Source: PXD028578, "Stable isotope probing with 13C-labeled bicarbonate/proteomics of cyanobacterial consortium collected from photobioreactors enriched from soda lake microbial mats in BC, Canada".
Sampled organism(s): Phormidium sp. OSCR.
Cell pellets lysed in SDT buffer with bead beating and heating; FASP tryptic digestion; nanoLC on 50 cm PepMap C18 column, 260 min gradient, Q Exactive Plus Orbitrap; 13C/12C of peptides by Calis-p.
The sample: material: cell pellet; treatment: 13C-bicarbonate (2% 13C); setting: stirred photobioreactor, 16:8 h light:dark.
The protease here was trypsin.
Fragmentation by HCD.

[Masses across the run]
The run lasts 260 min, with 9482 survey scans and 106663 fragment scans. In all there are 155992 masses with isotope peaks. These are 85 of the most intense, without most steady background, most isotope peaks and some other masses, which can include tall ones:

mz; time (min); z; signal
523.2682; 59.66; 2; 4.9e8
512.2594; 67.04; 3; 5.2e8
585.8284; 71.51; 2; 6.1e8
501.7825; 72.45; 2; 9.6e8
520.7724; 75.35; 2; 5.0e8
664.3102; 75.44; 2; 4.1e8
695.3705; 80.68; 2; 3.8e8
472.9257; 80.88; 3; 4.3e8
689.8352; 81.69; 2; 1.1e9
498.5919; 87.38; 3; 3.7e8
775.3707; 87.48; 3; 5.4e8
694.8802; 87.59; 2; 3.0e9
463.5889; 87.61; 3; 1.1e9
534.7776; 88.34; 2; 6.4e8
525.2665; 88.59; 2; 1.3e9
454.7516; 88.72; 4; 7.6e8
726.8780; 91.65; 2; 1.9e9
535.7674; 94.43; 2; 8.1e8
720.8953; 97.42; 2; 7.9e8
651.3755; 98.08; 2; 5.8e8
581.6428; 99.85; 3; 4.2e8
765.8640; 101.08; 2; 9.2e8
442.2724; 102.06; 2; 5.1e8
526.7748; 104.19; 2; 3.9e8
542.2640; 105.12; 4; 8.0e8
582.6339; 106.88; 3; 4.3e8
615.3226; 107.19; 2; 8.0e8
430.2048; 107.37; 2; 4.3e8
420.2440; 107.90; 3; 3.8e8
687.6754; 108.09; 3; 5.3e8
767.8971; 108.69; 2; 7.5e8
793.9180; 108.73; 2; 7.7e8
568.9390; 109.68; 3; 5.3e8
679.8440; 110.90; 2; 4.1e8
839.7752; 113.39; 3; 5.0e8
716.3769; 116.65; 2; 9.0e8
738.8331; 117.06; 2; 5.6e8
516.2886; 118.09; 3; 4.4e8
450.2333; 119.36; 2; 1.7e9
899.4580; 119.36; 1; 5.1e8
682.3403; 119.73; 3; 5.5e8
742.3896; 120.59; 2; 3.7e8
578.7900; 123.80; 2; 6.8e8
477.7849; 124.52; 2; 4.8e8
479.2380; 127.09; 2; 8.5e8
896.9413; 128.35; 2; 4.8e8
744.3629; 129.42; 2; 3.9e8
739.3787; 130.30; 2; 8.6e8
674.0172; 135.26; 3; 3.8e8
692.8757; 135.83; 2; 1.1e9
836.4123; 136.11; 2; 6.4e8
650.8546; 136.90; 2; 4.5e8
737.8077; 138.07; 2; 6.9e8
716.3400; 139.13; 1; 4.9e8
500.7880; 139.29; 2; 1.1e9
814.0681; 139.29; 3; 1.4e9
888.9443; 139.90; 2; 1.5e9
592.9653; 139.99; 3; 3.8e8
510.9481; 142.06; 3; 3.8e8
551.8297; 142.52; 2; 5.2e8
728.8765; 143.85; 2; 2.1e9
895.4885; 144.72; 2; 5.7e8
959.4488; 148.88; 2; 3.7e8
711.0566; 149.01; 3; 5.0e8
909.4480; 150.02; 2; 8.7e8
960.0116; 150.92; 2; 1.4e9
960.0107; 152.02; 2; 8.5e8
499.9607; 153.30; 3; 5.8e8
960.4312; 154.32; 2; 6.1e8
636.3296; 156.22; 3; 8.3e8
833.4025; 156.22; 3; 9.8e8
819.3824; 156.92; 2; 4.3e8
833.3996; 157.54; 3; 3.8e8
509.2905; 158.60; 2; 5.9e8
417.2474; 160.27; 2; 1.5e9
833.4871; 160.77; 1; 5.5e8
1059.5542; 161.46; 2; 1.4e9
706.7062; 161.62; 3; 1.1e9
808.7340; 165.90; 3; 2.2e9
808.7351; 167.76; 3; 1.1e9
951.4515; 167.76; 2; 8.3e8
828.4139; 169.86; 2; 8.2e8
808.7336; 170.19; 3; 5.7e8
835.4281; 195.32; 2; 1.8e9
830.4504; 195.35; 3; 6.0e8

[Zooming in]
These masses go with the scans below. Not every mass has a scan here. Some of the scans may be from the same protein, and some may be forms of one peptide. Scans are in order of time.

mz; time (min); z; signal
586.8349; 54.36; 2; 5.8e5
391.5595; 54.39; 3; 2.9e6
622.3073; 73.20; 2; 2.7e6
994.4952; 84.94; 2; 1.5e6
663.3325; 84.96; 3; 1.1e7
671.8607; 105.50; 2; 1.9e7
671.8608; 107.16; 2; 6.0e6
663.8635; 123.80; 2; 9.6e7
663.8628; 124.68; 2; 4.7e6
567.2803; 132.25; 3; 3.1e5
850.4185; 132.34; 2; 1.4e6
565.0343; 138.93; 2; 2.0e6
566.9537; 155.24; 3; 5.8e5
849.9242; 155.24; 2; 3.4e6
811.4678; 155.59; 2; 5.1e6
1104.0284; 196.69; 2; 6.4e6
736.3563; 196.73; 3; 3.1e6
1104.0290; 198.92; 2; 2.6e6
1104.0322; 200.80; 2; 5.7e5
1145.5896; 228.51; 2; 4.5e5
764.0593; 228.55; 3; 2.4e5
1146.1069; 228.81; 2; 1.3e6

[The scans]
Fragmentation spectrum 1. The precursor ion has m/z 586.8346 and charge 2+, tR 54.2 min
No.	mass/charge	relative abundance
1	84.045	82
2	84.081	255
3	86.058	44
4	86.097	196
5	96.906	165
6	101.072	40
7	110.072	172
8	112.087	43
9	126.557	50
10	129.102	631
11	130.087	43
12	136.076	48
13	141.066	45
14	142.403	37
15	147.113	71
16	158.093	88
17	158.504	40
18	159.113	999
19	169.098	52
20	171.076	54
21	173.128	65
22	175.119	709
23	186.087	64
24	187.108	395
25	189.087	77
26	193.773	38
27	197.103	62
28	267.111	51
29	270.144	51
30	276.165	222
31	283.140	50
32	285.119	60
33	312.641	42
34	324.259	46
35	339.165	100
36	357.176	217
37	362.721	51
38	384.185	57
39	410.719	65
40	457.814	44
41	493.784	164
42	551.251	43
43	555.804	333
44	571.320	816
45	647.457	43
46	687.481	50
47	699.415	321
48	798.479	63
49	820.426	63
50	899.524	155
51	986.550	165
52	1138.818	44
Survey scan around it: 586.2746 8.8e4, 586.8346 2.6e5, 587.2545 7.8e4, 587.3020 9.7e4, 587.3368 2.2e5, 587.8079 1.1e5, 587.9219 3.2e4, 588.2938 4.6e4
Peak assignments: y1 +R at 175.119, y5 at 571.320, y7 +VK at 798.479, y8 +T at 899.524, y9 +S at 986.550, y9(2+) at 493.784, b2 +SV at 187.108, b7 at 699.415, y1-NH3 at 158.093, b2-H2O at 169.098, b4-H2O at 357.176, a2 at 159.113, internal-ST-H2O at 171.076, internal-ST at 189.087, K-NH3 immonium at 84.081, L/I immonium at 86.097, R-NH3 immonium at 112.087
Leading candidate: SVSTVKPLADR
Certainty: 0.99

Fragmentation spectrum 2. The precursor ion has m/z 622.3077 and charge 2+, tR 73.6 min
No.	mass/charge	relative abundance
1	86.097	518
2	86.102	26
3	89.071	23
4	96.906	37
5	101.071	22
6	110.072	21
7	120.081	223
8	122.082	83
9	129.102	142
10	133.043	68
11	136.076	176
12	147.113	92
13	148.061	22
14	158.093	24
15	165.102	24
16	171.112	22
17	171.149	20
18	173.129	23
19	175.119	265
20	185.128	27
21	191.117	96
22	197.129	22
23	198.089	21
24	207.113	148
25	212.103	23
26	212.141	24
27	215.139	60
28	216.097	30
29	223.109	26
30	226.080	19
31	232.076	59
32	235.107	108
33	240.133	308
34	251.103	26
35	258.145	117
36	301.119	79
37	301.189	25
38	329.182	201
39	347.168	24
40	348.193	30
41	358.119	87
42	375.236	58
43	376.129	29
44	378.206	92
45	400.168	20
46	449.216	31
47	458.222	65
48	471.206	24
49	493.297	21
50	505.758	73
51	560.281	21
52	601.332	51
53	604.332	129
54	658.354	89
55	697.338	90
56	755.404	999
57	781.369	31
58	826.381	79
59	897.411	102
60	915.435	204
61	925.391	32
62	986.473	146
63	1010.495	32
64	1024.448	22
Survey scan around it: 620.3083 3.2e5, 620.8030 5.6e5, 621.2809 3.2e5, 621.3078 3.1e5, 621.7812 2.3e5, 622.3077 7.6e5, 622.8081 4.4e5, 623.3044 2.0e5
Peak assignments: y1 +R at 175.119, y3 +TV at 375.236, y5 +PE at 601.332, y6 +G at 658.354, y7 +P at 755.404, y7(2+) at 378.206, y8 +C[+57.0215] at 915.435, y8(2+) at 458.222, y9 +A at 986.473, b3 +GSI at 258.145, b4 +A at 329.182, y1-NH3 at 158.093, y8-H2O(2+) at 449.216, b3-H2O at 240.133, b5-H2O at 471.206, a4 at 301.189, internal-IA at 185.128, internal-AC[+57.0215] at 232.076, L/I immonium at 86.097, C(cam) immonium at 133.043
Leading candidate: GSIAC[+57.0215]PGPETVR
Certainty: 0.99

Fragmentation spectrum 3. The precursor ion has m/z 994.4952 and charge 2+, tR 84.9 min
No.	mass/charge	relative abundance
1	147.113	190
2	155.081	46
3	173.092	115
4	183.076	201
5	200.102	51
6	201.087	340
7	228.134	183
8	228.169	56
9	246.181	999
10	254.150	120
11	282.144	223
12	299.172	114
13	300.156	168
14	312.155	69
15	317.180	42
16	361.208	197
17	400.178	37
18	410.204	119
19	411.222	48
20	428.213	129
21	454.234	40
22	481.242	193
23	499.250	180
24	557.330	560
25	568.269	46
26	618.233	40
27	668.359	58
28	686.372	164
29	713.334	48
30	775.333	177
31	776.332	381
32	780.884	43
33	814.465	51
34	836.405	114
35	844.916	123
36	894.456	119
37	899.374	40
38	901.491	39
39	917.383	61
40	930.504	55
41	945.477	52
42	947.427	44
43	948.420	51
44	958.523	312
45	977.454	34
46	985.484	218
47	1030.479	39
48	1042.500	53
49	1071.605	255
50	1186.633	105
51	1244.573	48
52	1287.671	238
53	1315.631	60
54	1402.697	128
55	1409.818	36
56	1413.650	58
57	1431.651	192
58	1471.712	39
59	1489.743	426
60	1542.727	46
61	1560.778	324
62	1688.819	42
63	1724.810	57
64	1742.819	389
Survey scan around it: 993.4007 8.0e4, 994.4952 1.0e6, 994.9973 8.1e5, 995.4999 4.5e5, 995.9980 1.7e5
Peak assignments: y1 +K at 147.113, y2 +V at 246.181, y3 +D at 361.208, y5 +PV at 557.330, y6 +E at 686.372, y7 +K at 814.465, y8 +S at 901.491, y9 +G at 958.523, y10 +L at 1071.605, y11 +D at 1186.633, y12 +T at 1287.671, y13 +D at 1402.697, y14 +S at 1489.743, y15 +A at 1560.778, y15(2+) at 780.884, y16 +Q at 1688.819, y16(2+) at 844.916, y17(2+) +V at 894.456, b2 +EA at 201.087, b3 +V at 300.156, b4 +Q at 428.213, b5 +A at 499.250, b9 at 917.383, b10 +L at 1030.479, b14 at 1431.651, b17 +PVD at 1742.819, y2-H2O at 228.169, y6-H2O at 668.359, y14-H2O at 1471.712, y16-NH3(2+) at 836.405, b2-H2O at 183.076, b3-H2O at 282.144, b4-H2O at 410.204, b5-H2O at 481.242, b6-H2O at 568.269, b9-H2O at 899.374, b14-H2O at 1413.650, b17-H2O at 1724.810, a2 at 173.092, prec-H2O(2+) at 985.484, internal-QA at 200.102, internal-VQ at 228.134, internal-AVQ at 299.172, internal-PVD at 312.155, internal-PVDV at 411.222
Leading candidate: EAVQASDTDLGSKEPVDVK
Certainty: 0.99

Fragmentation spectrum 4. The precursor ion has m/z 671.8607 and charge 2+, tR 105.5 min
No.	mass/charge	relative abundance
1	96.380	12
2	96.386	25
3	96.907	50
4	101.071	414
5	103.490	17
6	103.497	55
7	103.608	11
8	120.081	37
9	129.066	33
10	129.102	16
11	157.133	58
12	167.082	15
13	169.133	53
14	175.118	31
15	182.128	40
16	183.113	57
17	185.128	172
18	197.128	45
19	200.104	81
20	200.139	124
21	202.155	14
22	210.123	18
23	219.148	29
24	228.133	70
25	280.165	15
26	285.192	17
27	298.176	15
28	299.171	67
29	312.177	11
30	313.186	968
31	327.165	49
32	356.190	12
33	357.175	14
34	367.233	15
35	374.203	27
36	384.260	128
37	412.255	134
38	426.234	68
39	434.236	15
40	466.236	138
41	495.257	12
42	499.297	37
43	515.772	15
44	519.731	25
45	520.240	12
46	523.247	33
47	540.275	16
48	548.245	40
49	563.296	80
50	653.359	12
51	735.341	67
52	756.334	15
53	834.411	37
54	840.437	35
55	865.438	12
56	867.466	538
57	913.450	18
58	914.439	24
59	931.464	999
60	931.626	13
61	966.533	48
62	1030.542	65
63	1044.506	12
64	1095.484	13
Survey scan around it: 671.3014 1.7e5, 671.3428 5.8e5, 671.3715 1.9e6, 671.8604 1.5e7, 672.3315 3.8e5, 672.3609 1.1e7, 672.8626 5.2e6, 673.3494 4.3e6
Peak assignments: y1 +R at 175.118, y7 at 735.341, y8 +V at 834.411, y9 +P at 931.464, y9(2+) at 466.236, y10(2+) +V at 515.772, b2 +IA at 185.128, b3 +Q at 313.186, b4 +V at 412.255, y9-CH4SO at 867.466, y9-H2O at 913.450, y9-NH3 at 914.439, y9-CH4SO(2+) at 434.236, y10-CH4SO at 966.533, a2 at 157.133, a3 at 285.192, a4 at 384.260, internal-VP-CO at 169.133, internal-VP at 197.128, internal-AQ at 200.104, internal-QV-CO at 200.139, internal-QV at 228.133, internal-AQV at 299.171, internal-VGD[+14.0157]A at 357.175, Q immonium at 101.071
Leading candidate: IAQVPVGD[+14.0157]AM[+15.9949]VGR
Certainty: 0.55
Alternative assignments: IAQVPVGDAM[+15.9949]VGR[+14.0157] (confidence 0.20)

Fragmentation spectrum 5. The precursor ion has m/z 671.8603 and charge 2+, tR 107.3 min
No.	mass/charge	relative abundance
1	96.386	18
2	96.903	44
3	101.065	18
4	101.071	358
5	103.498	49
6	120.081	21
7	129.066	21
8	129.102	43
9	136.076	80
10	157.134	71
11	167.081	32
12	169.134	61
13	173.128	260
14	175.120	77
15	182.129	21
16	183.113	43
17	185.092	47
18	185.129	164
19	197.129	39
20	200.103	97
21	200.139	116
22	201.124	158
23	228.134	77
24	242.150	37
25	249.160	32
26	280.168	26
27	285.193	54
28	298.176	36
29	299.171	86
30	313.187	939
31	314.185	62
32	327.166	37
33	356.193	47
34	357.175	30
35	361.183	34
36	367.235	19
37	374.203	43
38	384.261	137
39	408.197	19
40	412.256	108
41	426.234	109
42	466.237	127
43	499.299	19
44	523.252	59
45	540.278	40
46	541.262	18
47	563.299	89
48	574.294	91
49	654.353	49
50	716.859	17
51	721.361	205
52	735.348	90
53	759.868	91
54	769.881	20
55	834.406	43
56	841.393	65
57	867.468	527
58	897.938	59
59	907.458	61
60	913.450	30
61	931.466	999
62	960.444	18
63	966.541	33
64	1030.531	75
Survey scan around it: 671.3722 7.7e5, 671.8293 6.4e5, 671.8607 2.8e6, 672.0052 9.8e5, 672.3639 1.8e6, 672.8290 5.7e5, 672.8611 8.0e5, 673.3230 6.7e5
Peak assignments: -
Leading candidate: not identified

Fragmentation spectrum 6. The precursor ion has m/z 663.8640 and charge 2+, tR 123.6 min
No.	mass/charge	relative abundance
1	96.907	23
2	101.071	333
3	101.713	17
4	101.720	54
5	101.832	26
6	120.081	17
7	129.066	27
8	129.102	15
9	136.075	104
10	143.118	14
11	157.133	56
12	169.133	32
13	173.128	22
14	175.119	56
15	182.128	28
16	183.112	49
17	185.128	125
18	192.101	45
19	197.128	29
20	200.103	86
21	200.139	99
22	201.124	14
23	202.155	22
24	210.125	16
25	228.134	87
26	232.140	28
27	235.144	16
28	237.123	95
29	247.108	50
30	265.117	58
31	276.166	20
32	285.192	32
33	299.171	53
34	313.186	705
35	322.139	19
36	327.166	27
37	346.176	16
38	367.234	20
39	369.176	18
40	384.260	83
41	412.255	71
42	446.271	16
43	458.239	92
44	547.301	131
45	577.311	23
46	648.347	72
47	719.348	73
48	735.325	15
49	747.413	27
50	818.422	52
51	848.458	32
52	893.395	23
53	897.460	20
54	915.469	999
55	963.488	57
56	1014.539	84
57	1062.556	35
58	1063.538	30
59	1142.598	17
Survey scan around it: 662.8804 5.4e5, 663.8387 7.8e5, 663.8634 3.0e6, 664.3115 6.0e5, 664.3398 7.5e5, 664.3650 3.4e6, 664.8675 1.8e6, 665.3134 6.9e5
Peak assignments: -
Leading candidate: no peptide assigned

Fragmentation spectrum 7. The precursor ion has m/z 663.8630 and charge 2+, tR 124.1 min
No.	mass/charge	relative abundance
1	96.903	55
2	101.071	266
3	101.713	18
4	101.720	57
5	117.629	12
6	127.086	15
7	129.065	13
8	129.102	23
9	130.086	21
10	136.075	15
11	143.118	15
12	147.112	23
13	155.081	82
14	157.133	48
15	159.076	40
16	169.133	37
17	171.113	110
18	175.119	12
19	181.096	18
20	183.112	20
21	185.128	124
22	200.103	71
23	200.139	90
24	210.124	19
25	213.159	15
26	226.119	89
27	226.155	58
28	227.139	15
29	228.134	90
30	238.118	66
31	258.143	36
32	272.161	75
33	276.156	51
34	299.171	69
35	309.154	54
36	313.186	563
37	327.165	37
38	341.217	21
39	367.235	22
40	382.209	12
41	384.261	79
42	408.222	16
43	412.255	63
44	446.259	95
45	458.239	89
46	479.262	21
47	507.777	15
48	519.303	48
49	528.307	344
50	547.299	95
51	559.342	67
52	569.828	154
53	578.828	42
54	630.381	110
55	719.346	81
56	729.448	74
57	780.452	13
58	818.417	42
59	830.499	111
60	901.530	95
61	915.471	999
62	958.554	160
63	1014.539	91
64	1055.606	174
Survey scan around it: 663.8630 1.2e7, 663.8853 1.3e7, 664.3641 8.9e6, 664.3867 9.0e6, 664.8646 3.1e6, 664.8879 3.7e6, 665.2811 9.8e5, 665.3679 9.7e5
Peak assignments: -
Leading candidate: no reliable match

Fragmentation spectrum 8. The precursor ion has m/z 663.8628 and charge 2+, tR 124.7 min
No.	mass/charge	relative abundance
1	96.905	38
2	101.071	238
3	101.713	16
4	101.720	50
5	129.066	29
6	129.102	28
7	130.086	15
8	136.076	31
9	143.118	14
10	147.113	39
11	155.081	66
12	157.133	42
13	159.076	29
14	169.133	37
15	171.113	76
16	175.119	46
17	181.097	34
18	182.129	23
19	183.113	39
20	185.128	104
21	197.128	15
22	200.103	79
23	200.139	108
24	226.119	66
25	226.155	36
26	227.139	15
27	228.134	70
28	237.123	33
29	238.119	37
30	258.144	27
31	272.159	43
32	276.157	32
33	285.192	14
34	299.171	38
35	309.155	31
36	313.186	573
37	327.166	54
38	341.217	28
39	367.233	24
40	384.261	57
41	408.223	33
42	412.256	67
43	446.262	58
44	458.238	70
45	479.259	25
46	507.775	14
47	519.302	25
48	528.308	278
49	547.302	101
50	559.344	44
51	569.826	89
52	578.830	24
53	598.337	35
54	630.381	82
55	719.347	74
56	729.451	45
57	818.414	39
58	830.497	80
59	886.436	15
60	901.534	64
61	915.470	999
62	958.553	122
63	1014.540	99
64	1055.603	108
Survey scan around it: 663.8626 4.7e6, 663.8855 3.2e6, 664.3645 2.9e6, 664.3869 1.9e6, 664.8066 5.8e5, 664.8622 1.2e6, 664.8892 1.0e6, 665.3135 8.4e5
Peak assignments: y1 +R at 175.119, y7 at 719.347, y8 +V at 818.414, y9 +P at 915.470, y9(2+) at 458.238, y10 +V at 1014.540, y10(2+) at 507.775, b2 +IA at 185.128, b3 +Q at 313.186, b4 +V at 412.256, a2 at 157.133, a3 at 285.192, a4 at 384.261, internal-VP-CO at 169.133, internal-VP at 197.128, internal-AQ at 200.103, internal-QV-CO at 200.139, internal-QV at 228.134, internal-AQV at 299.171, Q immonium at 101.071
Leading candidate: IAQVPVGD[+14.0157]AMVGR
Certainty: 0.65
Alternative assignments: IAQVPVGDAMVGR[+14.0157] (confidence 0.05)

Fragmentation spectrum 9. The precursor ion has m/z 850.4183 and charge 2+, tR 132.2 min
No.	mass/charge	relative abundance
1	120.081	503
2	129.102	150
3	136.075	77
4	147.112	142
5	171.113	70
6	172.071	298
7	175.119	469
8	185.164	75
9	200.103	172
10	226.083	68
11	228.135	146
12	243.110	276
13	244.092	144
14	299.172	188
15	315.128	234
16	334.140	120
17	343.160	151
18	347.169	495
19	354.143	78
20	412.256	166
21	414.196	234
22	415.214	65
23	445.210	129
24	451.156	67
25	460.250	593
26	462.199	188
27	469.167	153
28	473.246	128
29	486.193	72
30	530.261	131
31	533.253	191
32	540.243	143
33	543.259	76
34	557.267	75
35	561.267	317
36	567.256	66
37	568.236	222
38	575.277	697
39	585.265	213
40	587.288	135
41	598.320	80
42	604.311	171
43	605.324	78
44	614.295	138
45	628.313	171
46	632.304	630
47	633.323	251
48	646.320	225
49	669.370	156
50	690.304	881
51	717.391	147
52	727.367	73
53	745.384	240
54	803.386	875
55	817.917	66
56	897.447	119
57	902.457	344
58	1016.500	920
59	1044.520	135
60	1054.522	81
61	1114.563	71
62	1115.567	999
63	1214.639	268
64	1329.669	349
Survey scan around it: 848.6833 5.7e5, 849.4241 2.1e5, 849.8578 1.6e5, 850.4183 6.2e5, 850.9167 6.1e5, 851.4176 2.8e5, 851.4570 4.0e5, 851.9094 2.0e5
Peak assignments: y1 +R at 175.119, y3 +GD at 347.169, y4 +I at 460.250, y5 +D at 575.277, y6 +N[+0.9840] at 690.304, y7 +I at 803.386, y8 +V at 902.457, y9 +N at 1016.500, y10 +V at 1115.567, y11 +V at 1214.639, y12 +D at 1329.669, b2 +GN at 172.071, b3 +A at 243.110, b5 +QD at 486.193, b6 +V at 585.265, b9 +VNV at 897.447, y5-H2O at 557.267, b3-NH3 at 226.083, b4-NH3 at 354.143, b5-NH3 at 469.167, b6-H2O at 567.256, b6-NH3 at 568.236, internal-IG at 171.113, internal-AQ at 200.103, internal-QD at 244.092, internal-AQD at 315.128, internal-QDV at 343.160, internal-VVNV at 412.256, internal-AQDV at 414.196
Leading candidate: GNAQDVVNVIN[+0.9840]DIGDR
Certainty: 0.99

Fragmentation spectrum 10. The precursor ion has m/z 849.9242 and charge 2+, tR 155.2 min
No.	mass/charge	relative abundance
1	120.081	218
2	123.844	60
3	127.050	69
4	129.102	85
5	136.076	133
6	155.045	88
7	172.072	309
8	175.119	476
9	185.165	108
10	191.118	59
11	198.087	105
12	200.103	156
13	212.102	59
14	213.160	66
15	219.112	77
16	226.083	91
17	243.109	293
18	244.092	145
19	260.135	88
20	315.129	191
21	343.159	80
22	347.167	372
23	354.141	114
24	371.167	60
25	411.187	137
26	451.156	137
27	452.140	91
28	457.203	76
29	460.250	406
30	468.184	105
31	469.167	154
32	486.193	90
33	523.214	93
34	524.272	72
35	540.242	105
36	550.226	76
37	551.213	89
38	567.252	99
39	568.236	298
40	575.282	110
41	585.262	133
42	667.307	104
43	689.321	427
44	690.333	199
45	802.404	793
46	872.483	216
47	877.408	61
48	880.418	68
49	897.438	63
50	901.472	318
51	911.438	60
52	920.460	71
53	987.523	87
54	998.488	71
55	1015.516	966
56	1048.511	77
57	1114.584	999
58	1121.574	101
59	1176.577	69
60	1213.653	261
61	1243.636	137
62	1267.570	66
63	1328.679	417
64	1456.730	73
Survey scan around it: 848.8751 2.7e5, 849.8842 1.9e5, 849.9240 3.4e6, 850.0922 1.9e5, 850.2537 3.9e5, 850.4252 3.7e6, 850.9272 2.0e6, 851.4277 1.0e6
Compared with scan 9, this peptide measures about 0.99 Da lighter. Shared peaks include scan 9's b3, b5, b6, b9, y1, y3, y4 and y5. Moved by the same mass: scan 9's y6 to 689.321, y7 to 802.404, y8 to 901.472, y9 to 1015.516, y10 to 1114.584.
Peak assignments: y1 +R at 175.119, y3 +GD at 347.167, y4 +I at 460.250, y5 +D at 575.282, y6 +N at 689.321, y7 +I at 802.404, y8 +V at 901.472, y9 +N at 1015.516, y10 +V at 1114.584, y11 +V at 1213.653, y12 +D at 1328.679, y13 +Q at 1456.730, b2 +GN at 172.072, b3 +A at 243.109, b4 +Q at 371.167, b5 +D at 486.193, b6 +V at 585.262, b9 +VNV at 897.438, y9-NH3 at 998.488, b2-NH3 at 155.045, b3-NH3 at 226.083, b4-NH3 at 354.141, b5-H2O at 468.184, b5-NH3 at 469.167, b6-H2O at 567.252, b6-NH3 at 568.236, b7-NH3 at 667.307, b9-NH3 at 880.418, internal-VI-CO at 185.165, internal-AQ at 200.103, internal-VI at 213.160, internal-QD at 244.092, internal-AQD at 315.129, internal-QDV at 343.159
Leading candidate: GNAQDVVNVINDIGDR
Certainty: 0.99

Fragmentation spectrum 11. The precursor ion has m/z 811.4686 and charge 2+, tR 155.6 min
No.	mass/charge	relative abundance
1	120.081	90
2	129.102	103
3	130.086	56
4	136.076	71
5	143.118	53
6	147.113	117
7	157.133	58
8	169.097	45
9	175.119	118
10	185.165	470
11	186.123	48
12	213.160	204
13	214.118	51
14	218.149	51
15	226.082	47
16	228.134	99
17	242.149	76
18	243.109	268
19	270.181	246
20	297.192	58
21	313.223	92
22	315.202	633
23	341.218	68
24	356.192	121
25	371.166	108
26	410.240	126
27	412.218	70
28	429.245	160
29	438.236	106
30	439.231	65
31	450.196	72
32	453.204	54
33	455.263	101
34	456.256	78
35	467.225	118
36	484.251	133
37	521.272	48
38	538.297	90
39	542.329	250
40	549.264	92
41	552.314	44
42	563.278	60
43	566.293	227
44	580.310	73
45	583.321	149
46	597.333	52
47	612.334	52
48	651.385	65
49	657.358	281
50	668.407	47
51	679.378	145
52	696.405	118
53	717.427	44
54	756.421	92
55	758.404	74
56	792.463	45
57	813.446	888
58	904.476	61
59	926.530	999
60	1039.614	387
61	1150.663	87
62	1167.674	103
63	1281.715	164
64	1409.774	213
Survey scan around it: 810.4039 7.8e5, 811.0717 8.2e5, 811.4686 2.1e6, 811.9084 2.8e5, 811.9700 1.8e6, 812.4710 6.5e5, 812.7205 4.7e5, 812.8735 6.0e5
Peak assignments: y1 +K at 147.113, y2 +A at 218.149, y3 +P at 315.202, y4 +N at 429.245, y5 +L at 542.329, y6 +D at 657.358, y7 +V at 756.421, y8 +G at 813.446, y9 +I at 926.530, y10 +I at 1039.614, y11 +Q at 1167.674, y12 +N at 1281.715, y14 +GA at 1409.774, b2 +LV at 213.160, b3 +G at 270.181, b4 +A at 341.218, b5 +N at 455.263, b6 +Q at 583.321, b7 +I at 696.405, y1-H2O at 129.102, y1-NH3 at 130.086, y3-H2O at 297.192, y4-NH3 at 412.218, b5-NH3 at 438.236, b6-NH3 at 566.293, b7-NH3 at 679.378, b8-NH3 at 792.463, a2 at 185.165, a4 at 313.223, a7 at 668.407, internal-PA at 169.097, internal-LN at 228.134, internal-QI at 242.149, internal-NQ at 243.109, internal-NQI at 356.192, internal-GANQ at 371.166
Leading candidate: LVGANQIIGVDLNPAK
Certainty: 0.99

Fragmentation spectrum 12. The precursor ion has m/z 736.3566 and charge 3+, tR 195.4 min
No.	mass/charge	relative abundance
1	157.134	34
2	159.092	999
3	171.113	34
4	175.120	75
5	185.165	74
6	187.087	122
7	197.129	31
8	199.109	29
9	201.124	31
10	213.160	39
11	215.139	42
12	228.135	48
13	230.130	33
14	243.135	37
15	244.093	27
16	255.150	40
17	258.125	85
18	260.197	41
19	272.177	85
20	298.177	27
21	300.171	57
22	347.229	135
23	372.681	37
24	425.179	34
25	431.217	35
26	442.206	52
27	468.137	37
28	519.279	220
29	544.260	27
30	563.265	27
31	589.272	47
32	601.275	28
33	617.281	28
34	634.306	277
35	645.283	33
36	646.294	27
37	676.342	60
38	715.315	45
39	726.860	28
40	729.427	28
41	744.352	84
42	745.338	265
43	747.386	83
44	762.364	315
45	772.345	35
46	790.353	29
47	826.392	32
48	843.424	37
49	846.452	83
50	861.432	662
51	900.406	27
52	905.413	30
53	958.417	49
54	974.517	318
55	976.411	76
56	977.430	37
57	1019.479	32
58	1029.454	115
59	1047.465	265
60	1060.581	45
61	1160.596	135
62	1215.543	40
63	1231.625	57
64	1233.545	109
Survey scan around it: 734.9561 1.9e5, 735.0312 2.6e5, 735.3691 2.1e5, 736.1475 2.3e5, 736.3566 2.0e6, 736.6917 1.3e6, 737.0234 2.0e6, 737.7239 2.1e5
Peak assignments: y2 +LK at 260.197, y3 +S at 347.229, y5 +GD at 519.279, y6 +D at 634.306, y7 +Q at 762.364, y8 +V at 861.432, y8(2+) at 431.217, y9 +L at 974.517, y10 +W at 1160.596, y11 +A at 1231.625, b6 at 442.206, b7 +F at 589.272, b8 +G at 646.294, b10 +SG at 790.353, b12 +WA at 1047.465, b13 +W at 1233.545, y6-NH3 at 617.281, y7-H2O at 744.352, y7-NH3 at 745.338, y7-H2O(2+) at 372.681, y8-H2O at 843.424, b6-NH3 at 425.179, b9-H2O at 715.315, b10-H2O at 772.345, b11-H2O at 958.417, b12-H2O at 1029.454, b13-H2O at 1215.543, internal-LV-CO at 185.165, internal-SL at 201.124, internal-LV at 213.160, internal-VQ at 228.135, internal-WA-CO at 230.130, internal-QD at 244.093, internal-WA at 258.125, internal-WL-CO at 272.177, internal-WL at 300.171, W immonium at 159.092
Leading candidate: AAGGGQFGSGWAWLVQDGDSLK
Certainty: 0.99

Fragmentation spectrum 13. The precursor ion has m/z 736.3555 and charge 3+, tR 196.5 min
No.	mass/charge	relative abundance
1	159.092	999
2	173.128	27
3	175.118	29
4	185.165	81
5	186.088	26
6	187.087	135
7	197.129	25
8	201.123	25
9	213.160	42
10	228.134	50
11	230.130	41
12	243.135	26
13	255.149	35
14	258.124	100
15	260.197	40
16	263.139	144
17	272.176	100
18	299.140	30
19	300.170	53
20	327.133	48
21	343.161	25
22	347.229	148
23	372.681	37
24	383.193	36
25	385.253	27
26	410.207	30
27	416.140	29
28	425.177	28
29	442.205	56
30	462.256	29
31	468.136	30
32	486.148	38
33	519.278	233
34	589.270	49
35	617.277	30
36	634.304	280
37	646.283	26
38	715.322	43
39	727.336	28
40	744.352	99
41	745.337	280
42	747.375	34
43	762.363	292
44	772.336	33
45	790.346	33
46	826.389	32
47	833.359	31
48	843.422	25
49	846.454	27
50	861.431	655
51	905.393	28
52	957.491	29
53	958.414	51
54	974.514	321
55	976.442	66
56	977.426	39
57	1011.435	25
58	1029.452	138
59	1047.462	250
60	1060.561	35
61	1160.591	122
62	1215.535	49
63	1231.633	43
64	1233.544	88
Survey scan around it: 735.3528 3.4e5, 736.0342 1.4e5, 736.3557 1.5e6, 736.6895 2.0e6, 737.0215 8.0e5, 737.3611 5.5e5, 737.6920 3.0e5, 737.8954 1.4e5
The same precursor as scan 12. The peaks in common include scan 12's y3, y5, y6, y7, y8, y9, y10 and y11.
Peak assignments: y2 +LK at 260.197, y3 +S at 347.229, y4 +D at 462.256, y5 +G at 519.278, y6 +D at 634.304, y7 +Q at 762.363, y8 +V at 861.431, y9 +L at 974.514, y10 +W at 1160.591, y11 +A at 1231.633, b6 at 442.205, b7 +F at 589.270, b10 +GSG at 790.346, b12 +WA at 1047.462, b13 +W at 1233.544, y6-NH3 at 617.277, y7-H2O at 744.352, y7-NH3 at 745.337, y7-H2O(2+) at 372.681, y8-H2O at 843.422, y9-NH3 at 957.491, b6-NH3 at 425.177, b9-H2O at 715.322, b10-H2O at 772.336, b11-H2O at 958.414, b12-H2O at 1029.452, b13-H2O at 1215.535, internal-SL-CO at 173.128, internal-LV-CO at 185.165, internal-GQ at 186.088, internal-SL at 201.123, internal-LV at 213.160, internal-VQ at 228.134, internal-WA-CO at 230.130, internal-WA at 258.124, internal-WL-CO at 272.176, internal-WL at 300.170, internal-VQD at 343.161, internal-QDGD at 416.140, W immonium at 159.092
Leading candidate: AAGGGQFGSGWAWLVQDGDSLK
Certainty: 0.99

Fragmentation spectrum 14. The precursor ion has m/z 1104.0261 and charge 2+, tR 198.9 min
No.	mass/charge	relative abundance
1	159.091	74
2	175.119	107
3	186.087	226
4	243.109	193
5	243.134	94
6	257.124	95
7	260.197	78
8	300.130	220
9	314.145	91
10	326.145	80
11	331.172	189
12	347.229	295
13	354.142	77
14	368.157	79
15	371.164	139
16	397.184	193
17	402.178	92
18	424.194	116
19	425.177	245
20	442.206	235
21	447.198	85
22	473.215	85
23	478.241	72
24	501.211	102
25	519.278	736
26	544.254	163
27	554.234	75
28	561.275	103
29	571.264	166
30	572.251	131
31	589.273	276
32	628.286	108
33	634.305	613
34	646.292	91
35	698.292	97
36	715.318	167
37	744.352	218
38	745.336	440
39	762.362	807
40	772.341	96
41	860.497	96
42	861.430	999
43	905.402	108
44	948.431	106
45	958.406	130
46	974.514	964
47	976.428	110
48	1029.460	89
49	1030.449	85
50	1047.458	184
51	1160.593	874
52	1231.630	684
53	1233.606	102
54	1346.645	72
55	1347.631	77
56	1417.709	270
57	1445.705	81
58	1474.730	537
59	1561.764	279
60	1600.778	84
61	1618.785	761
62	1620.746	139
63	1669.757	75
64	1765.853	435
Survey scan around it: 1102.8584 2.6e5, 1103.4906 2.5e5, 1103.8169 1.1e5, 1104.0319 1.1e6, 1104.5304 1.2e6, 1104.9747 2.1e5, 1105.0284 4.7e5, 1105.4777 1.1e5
Same neutral mass as scan 13, in a different charge state, but 2 min later. Recurring here: that scan's y3, y5, y6, y7, y8, y9, y10 and y11.
Peak assignments: y2 +LK at 260.197, y3 +S at 347.229, y5 +GD at 519.278, y6 +D at 634.305, y7 +Q at 762.362, y8 +V at 861.430, y9 +L at 974.514, y10 +W at 1160.593, y11 +A at 1231.630, y12 +W at 1417.709, y13 +G at 1474.730, y14 +S at 1561.764, y15 +G at 1618.785, y16 +F at 1765.853, b4 at 257.124, b5 +G at 314.145, b6 +Q at 442.206, b7 +F at 589.273, b8 +G at 646.292, b11 +SGW at 976.428, b12 +A at 1047.458, b15 +WLV at 1445.705, y7-H2O at 744.352, y7-NH3 at 745.336, y15-H2O at 1600.778, b6-H2O at 424.194, b6-NH3 at 425.177, b7-H2O at 571.264, b7-NH3 at 572.251, b8-H2O at 628.286, b9-H2O at 715.318, b10-H2O at 772.341, b12-H2O at 1029.460, a7 at 561.275, a11 at 948.431, internal-GQ at 186.087, internal-GGQ at 243.109, internal-GGGQ at 300.130, internal-SGWA at 402.178, W immonium at 159.091
Leading candidate: AAGGGQFGSGWAWLVQDGDSLK
Certainty: 0.99

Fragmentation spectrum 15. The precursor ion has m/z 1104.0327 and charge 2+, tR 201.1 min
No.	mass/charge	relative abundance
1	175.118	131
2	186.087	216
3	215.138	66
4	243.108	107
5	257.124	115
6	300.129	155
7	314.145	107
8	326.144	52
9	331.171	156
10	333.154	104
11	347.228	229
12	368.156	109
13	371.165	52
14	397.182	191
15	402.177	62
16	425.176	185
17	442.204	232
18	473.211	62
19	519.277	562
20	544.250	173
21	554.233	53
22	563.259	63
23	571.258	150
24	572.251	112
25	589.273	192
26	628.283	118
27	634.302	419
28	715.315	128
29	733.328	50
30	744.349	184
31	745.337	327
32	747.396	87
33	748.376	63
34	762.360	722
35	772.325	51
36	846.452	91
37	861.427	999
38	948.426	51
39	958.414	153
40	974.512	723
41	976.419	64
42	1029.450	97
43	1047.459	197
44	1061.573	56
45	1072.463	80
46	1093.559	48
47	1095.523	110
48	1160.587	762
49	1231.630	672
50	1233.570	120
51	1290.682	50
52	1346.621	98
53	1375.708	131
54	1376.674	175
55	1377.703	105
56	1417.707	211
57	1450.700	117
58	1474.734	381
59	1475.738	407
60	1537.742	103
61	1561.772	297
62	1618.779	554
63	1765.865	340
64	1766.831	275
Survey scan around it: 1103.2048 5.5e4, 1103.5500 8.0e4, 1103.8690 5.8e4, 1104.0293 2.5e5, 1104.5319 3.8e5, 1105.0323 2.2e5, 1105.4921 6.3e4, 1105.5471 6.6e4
The same neutral mass as scan 12, at another charge, but 6 min later. Recurring here: that scan's y3, y5, y6, y7, y8, y9, y10 and y11.
Peak assignments: y3 +SLK at 347.228, y5 +GD at 519.277, y6 +D at 634.302, y7 +Q at 762.360, y8 +V at 861.427, y9 +L at 974.512, y10 +W at 1160.587, y11 +A at 1231.630, y12 +W at 1417.707, y13 +G at 1474.734, y14 +S at 1561.772, y15 +G at 1618.779, y16 +F at 1765.865, b4 at 257.124, b5 +G at 314.145, b6 +Q at 442.204, b7 +F at 589.273, b9 +GS at 733.328, b11 +GW at 976.419, b12 +A at 1047.459, b14 +WL at 1346.621, y7-H2O at 744.349, y7-NH3 at 745.337, b6-NH3 at 425.176, b7-H2O at 571.258, b7-NH3 at 572.251, b8-H2O at 628.283, b9-H2O at 715.315, b11-H2O at 958.414, b12-H2O at 1029.450, a11 at 948.426, prec-NH3(2+) at 1095.523, internal-GQ at 186.087, internal-GGQ at 243.108, internal-GGGQ at 300.129, internal-GQF at 333.154, internal-SGWA at 402.177, y13 13C at 1475.738
Leading candidate: AAGGGQFGSGWAWLVQDGDSLK
Certainty: 0.99

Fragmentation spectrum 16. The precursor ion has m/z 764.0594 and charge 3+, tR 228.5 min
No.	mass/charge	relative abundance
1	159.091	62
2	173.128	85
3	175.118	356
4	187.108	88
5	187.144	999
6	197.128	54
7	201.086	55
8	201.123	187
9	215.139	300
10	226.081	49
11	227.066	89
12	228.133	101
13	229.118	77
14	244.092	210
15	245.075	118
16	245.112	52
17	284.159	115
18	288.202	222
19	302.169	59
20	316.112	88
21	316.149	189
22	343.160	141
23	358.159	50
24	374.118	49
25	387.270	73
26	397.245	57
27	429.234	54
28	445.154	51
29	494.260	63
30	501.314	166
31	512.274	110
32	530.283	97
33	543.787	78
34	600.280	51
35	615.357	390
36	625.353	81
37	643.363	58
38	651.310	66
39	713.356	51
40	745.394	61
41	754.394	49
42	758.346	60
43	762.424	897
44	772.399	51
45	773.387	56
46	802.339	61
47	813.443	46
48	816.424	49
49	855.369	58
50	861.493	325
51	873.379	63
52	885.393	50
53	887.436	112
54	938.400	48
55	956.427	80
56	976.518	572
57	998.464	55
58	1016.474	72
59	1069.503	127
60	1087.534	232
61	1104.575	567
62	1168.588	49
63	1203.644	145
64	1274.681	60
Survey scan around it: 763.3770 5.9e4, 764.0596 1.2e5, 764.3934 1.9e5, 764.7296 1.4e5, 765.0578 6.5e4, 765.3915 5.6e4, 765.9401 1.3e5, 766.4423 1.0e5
Peak assignments: y1 +R at 175.118, y2 +L at 288.202, y3 +V at 387.270, y4 +N at 501.314, y5 +N at 615.357, y6 +F at 762.424, y7 +V at 861.493, y8 +D at 976.518, y9 +Q at 1104.575, y10 +V at 1203.644, y11 +A at 1274.681, b2 +TI at 215.139, b3 +S at 302.169, b5 +LD at 530.283, b6 +I at 643.363, b7 +E at 772.399, b8 +N[+0.9840] at 887.436, b9 +E at 1016.474, y6-NH3 at 745.394, y9-H2O(2+) at 543.787, b2-H2O at 197.128, b3-H2O at 284.159, b4-H2O at 397.245, b5-H2O at 512.274, b6-H2O at 625.353, b7-H2O at 754.394, b9-H2O at 998.464, b10-H2O at 1069.503, a2 at 187.144, internal-IS-CO at 173.128, internal-EA at 201.086, internal-IS at 201.123, internal-EN[+0.9840]-H2O at 227.066, internal-VQ at 228.133, internal-LD at 229.118, internal-QD at 244.092, internal-EN[+0.9840] at 245.075, internal-N[+0.9840]EA at 316.112, internal-SLD at 316.149, internal-VQD at 343.160, internal-DIE at 358.159, internal-EN[+0.9840]E at 374.118, internal-ISLD at 429.234, internal-EN[+0.9840]EA at 445.154
Leading candidate: TISLDIEN[+0.9840]EAVQDVFNNVLR
Certainty: 0.98

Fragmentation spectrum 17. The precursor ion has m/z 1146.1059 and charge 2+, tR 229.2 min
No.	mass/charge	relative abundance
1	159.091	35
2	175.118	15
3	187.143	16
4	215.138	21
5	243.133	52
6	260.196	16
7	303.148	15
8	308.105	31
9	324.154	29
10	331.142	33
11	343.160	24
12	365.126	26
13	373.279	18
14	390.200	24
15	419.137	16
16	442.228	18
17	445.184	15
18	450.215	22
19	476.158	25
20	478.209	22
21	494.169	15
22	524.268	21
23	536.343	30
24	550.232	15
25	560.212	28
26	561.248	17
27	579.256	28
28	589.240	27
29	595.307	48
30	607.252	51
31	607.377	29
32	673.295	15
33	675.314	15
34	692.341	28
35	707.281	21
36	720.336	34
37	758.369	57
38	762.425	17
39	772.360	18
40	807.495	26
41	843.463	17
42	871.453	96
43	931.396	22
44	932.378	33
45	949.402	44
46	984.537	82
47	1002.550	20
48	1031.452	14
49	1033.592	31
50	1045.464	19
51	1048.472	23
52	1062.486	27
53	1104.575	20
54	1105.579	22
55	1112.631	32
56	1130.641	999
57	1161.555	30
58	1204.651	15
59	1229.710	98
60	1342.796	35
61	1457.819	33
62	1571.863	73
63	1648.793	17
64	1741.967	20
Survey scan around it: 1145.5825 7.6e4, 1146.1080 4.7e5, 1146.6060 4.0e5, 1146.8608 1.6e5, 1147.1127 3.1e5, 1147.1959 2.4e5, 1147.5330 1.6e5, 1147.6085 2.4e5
Peak assignments: y1 +R at 175.118, y6 at 762.425, y9 +QDV at 1104.575, b2 +TI at 215.138, y15-H2O(2+) at 871.453, a2 at 187.143, y9 13C at 1105.579
Leading candidate: TISLDIENEAVQDVFNNVLR picked at isotope +2
Certainty: 0.30
Alternative assignments: VYVIDEVHMLSTQAFNALLK (confidence 0.10)

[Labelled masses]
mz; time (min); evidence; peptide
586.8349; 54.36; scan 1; SVSTVKPLADR
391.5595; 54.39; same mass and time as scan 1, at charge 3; SVSTVKPLADR
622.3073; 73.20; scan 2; GSIAC[+57.0215]PGPETVR
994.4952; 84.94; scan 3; EAVQASDTDLGSKEPVDVK
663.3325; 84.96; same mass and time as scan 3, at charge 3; EAVQASDTDLGSKEPVDVK
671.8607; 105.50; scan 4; IAQVPVGD[+14.0157]AM[+15.9949]VGR (uncertain)
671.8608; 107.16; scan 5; unknown
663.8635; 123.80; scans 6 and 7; unknown
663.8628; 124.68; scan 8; IAQVPVGD[+14.0157]AMVGR (uncertain)
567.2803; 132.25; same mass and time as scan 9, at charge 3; GNAQDVVNVIN[+0.9840]DIGDR
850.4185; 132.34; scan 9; GNAQDVVNVIN[+0.9840]DIGDR
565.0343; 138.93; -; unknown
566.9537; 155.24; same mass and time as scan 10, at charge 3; GNAQDVVNVINDIGDR
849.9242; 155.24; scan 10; GNAQDVVNVINDIGDR
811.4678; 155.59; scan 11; LVGANQIIGVDLNPAK
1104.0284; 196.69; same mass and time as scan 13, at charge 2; AAGGGQFGSGWAWLVQDGDSLK
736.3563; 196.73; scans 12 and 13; AAGGGQFGSGWAWLVQDGDSLK
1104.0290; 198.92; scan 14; AAGGGQFGSGWAWLVQDGDSLK
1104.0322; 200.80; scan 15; AAGGGQFGSGWAWLVQDGDSLK
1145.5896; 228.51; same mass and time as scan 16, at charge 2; TISLDIEN[+0.9840]EAVQDVFNNVLR
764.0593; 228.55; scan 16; TISLDIEN[+0.9840]EAVQDVFNNVLR
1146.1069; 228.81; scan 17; TISLDIENEAVQDVFNNVLR picked at isotope +2 (only a guess)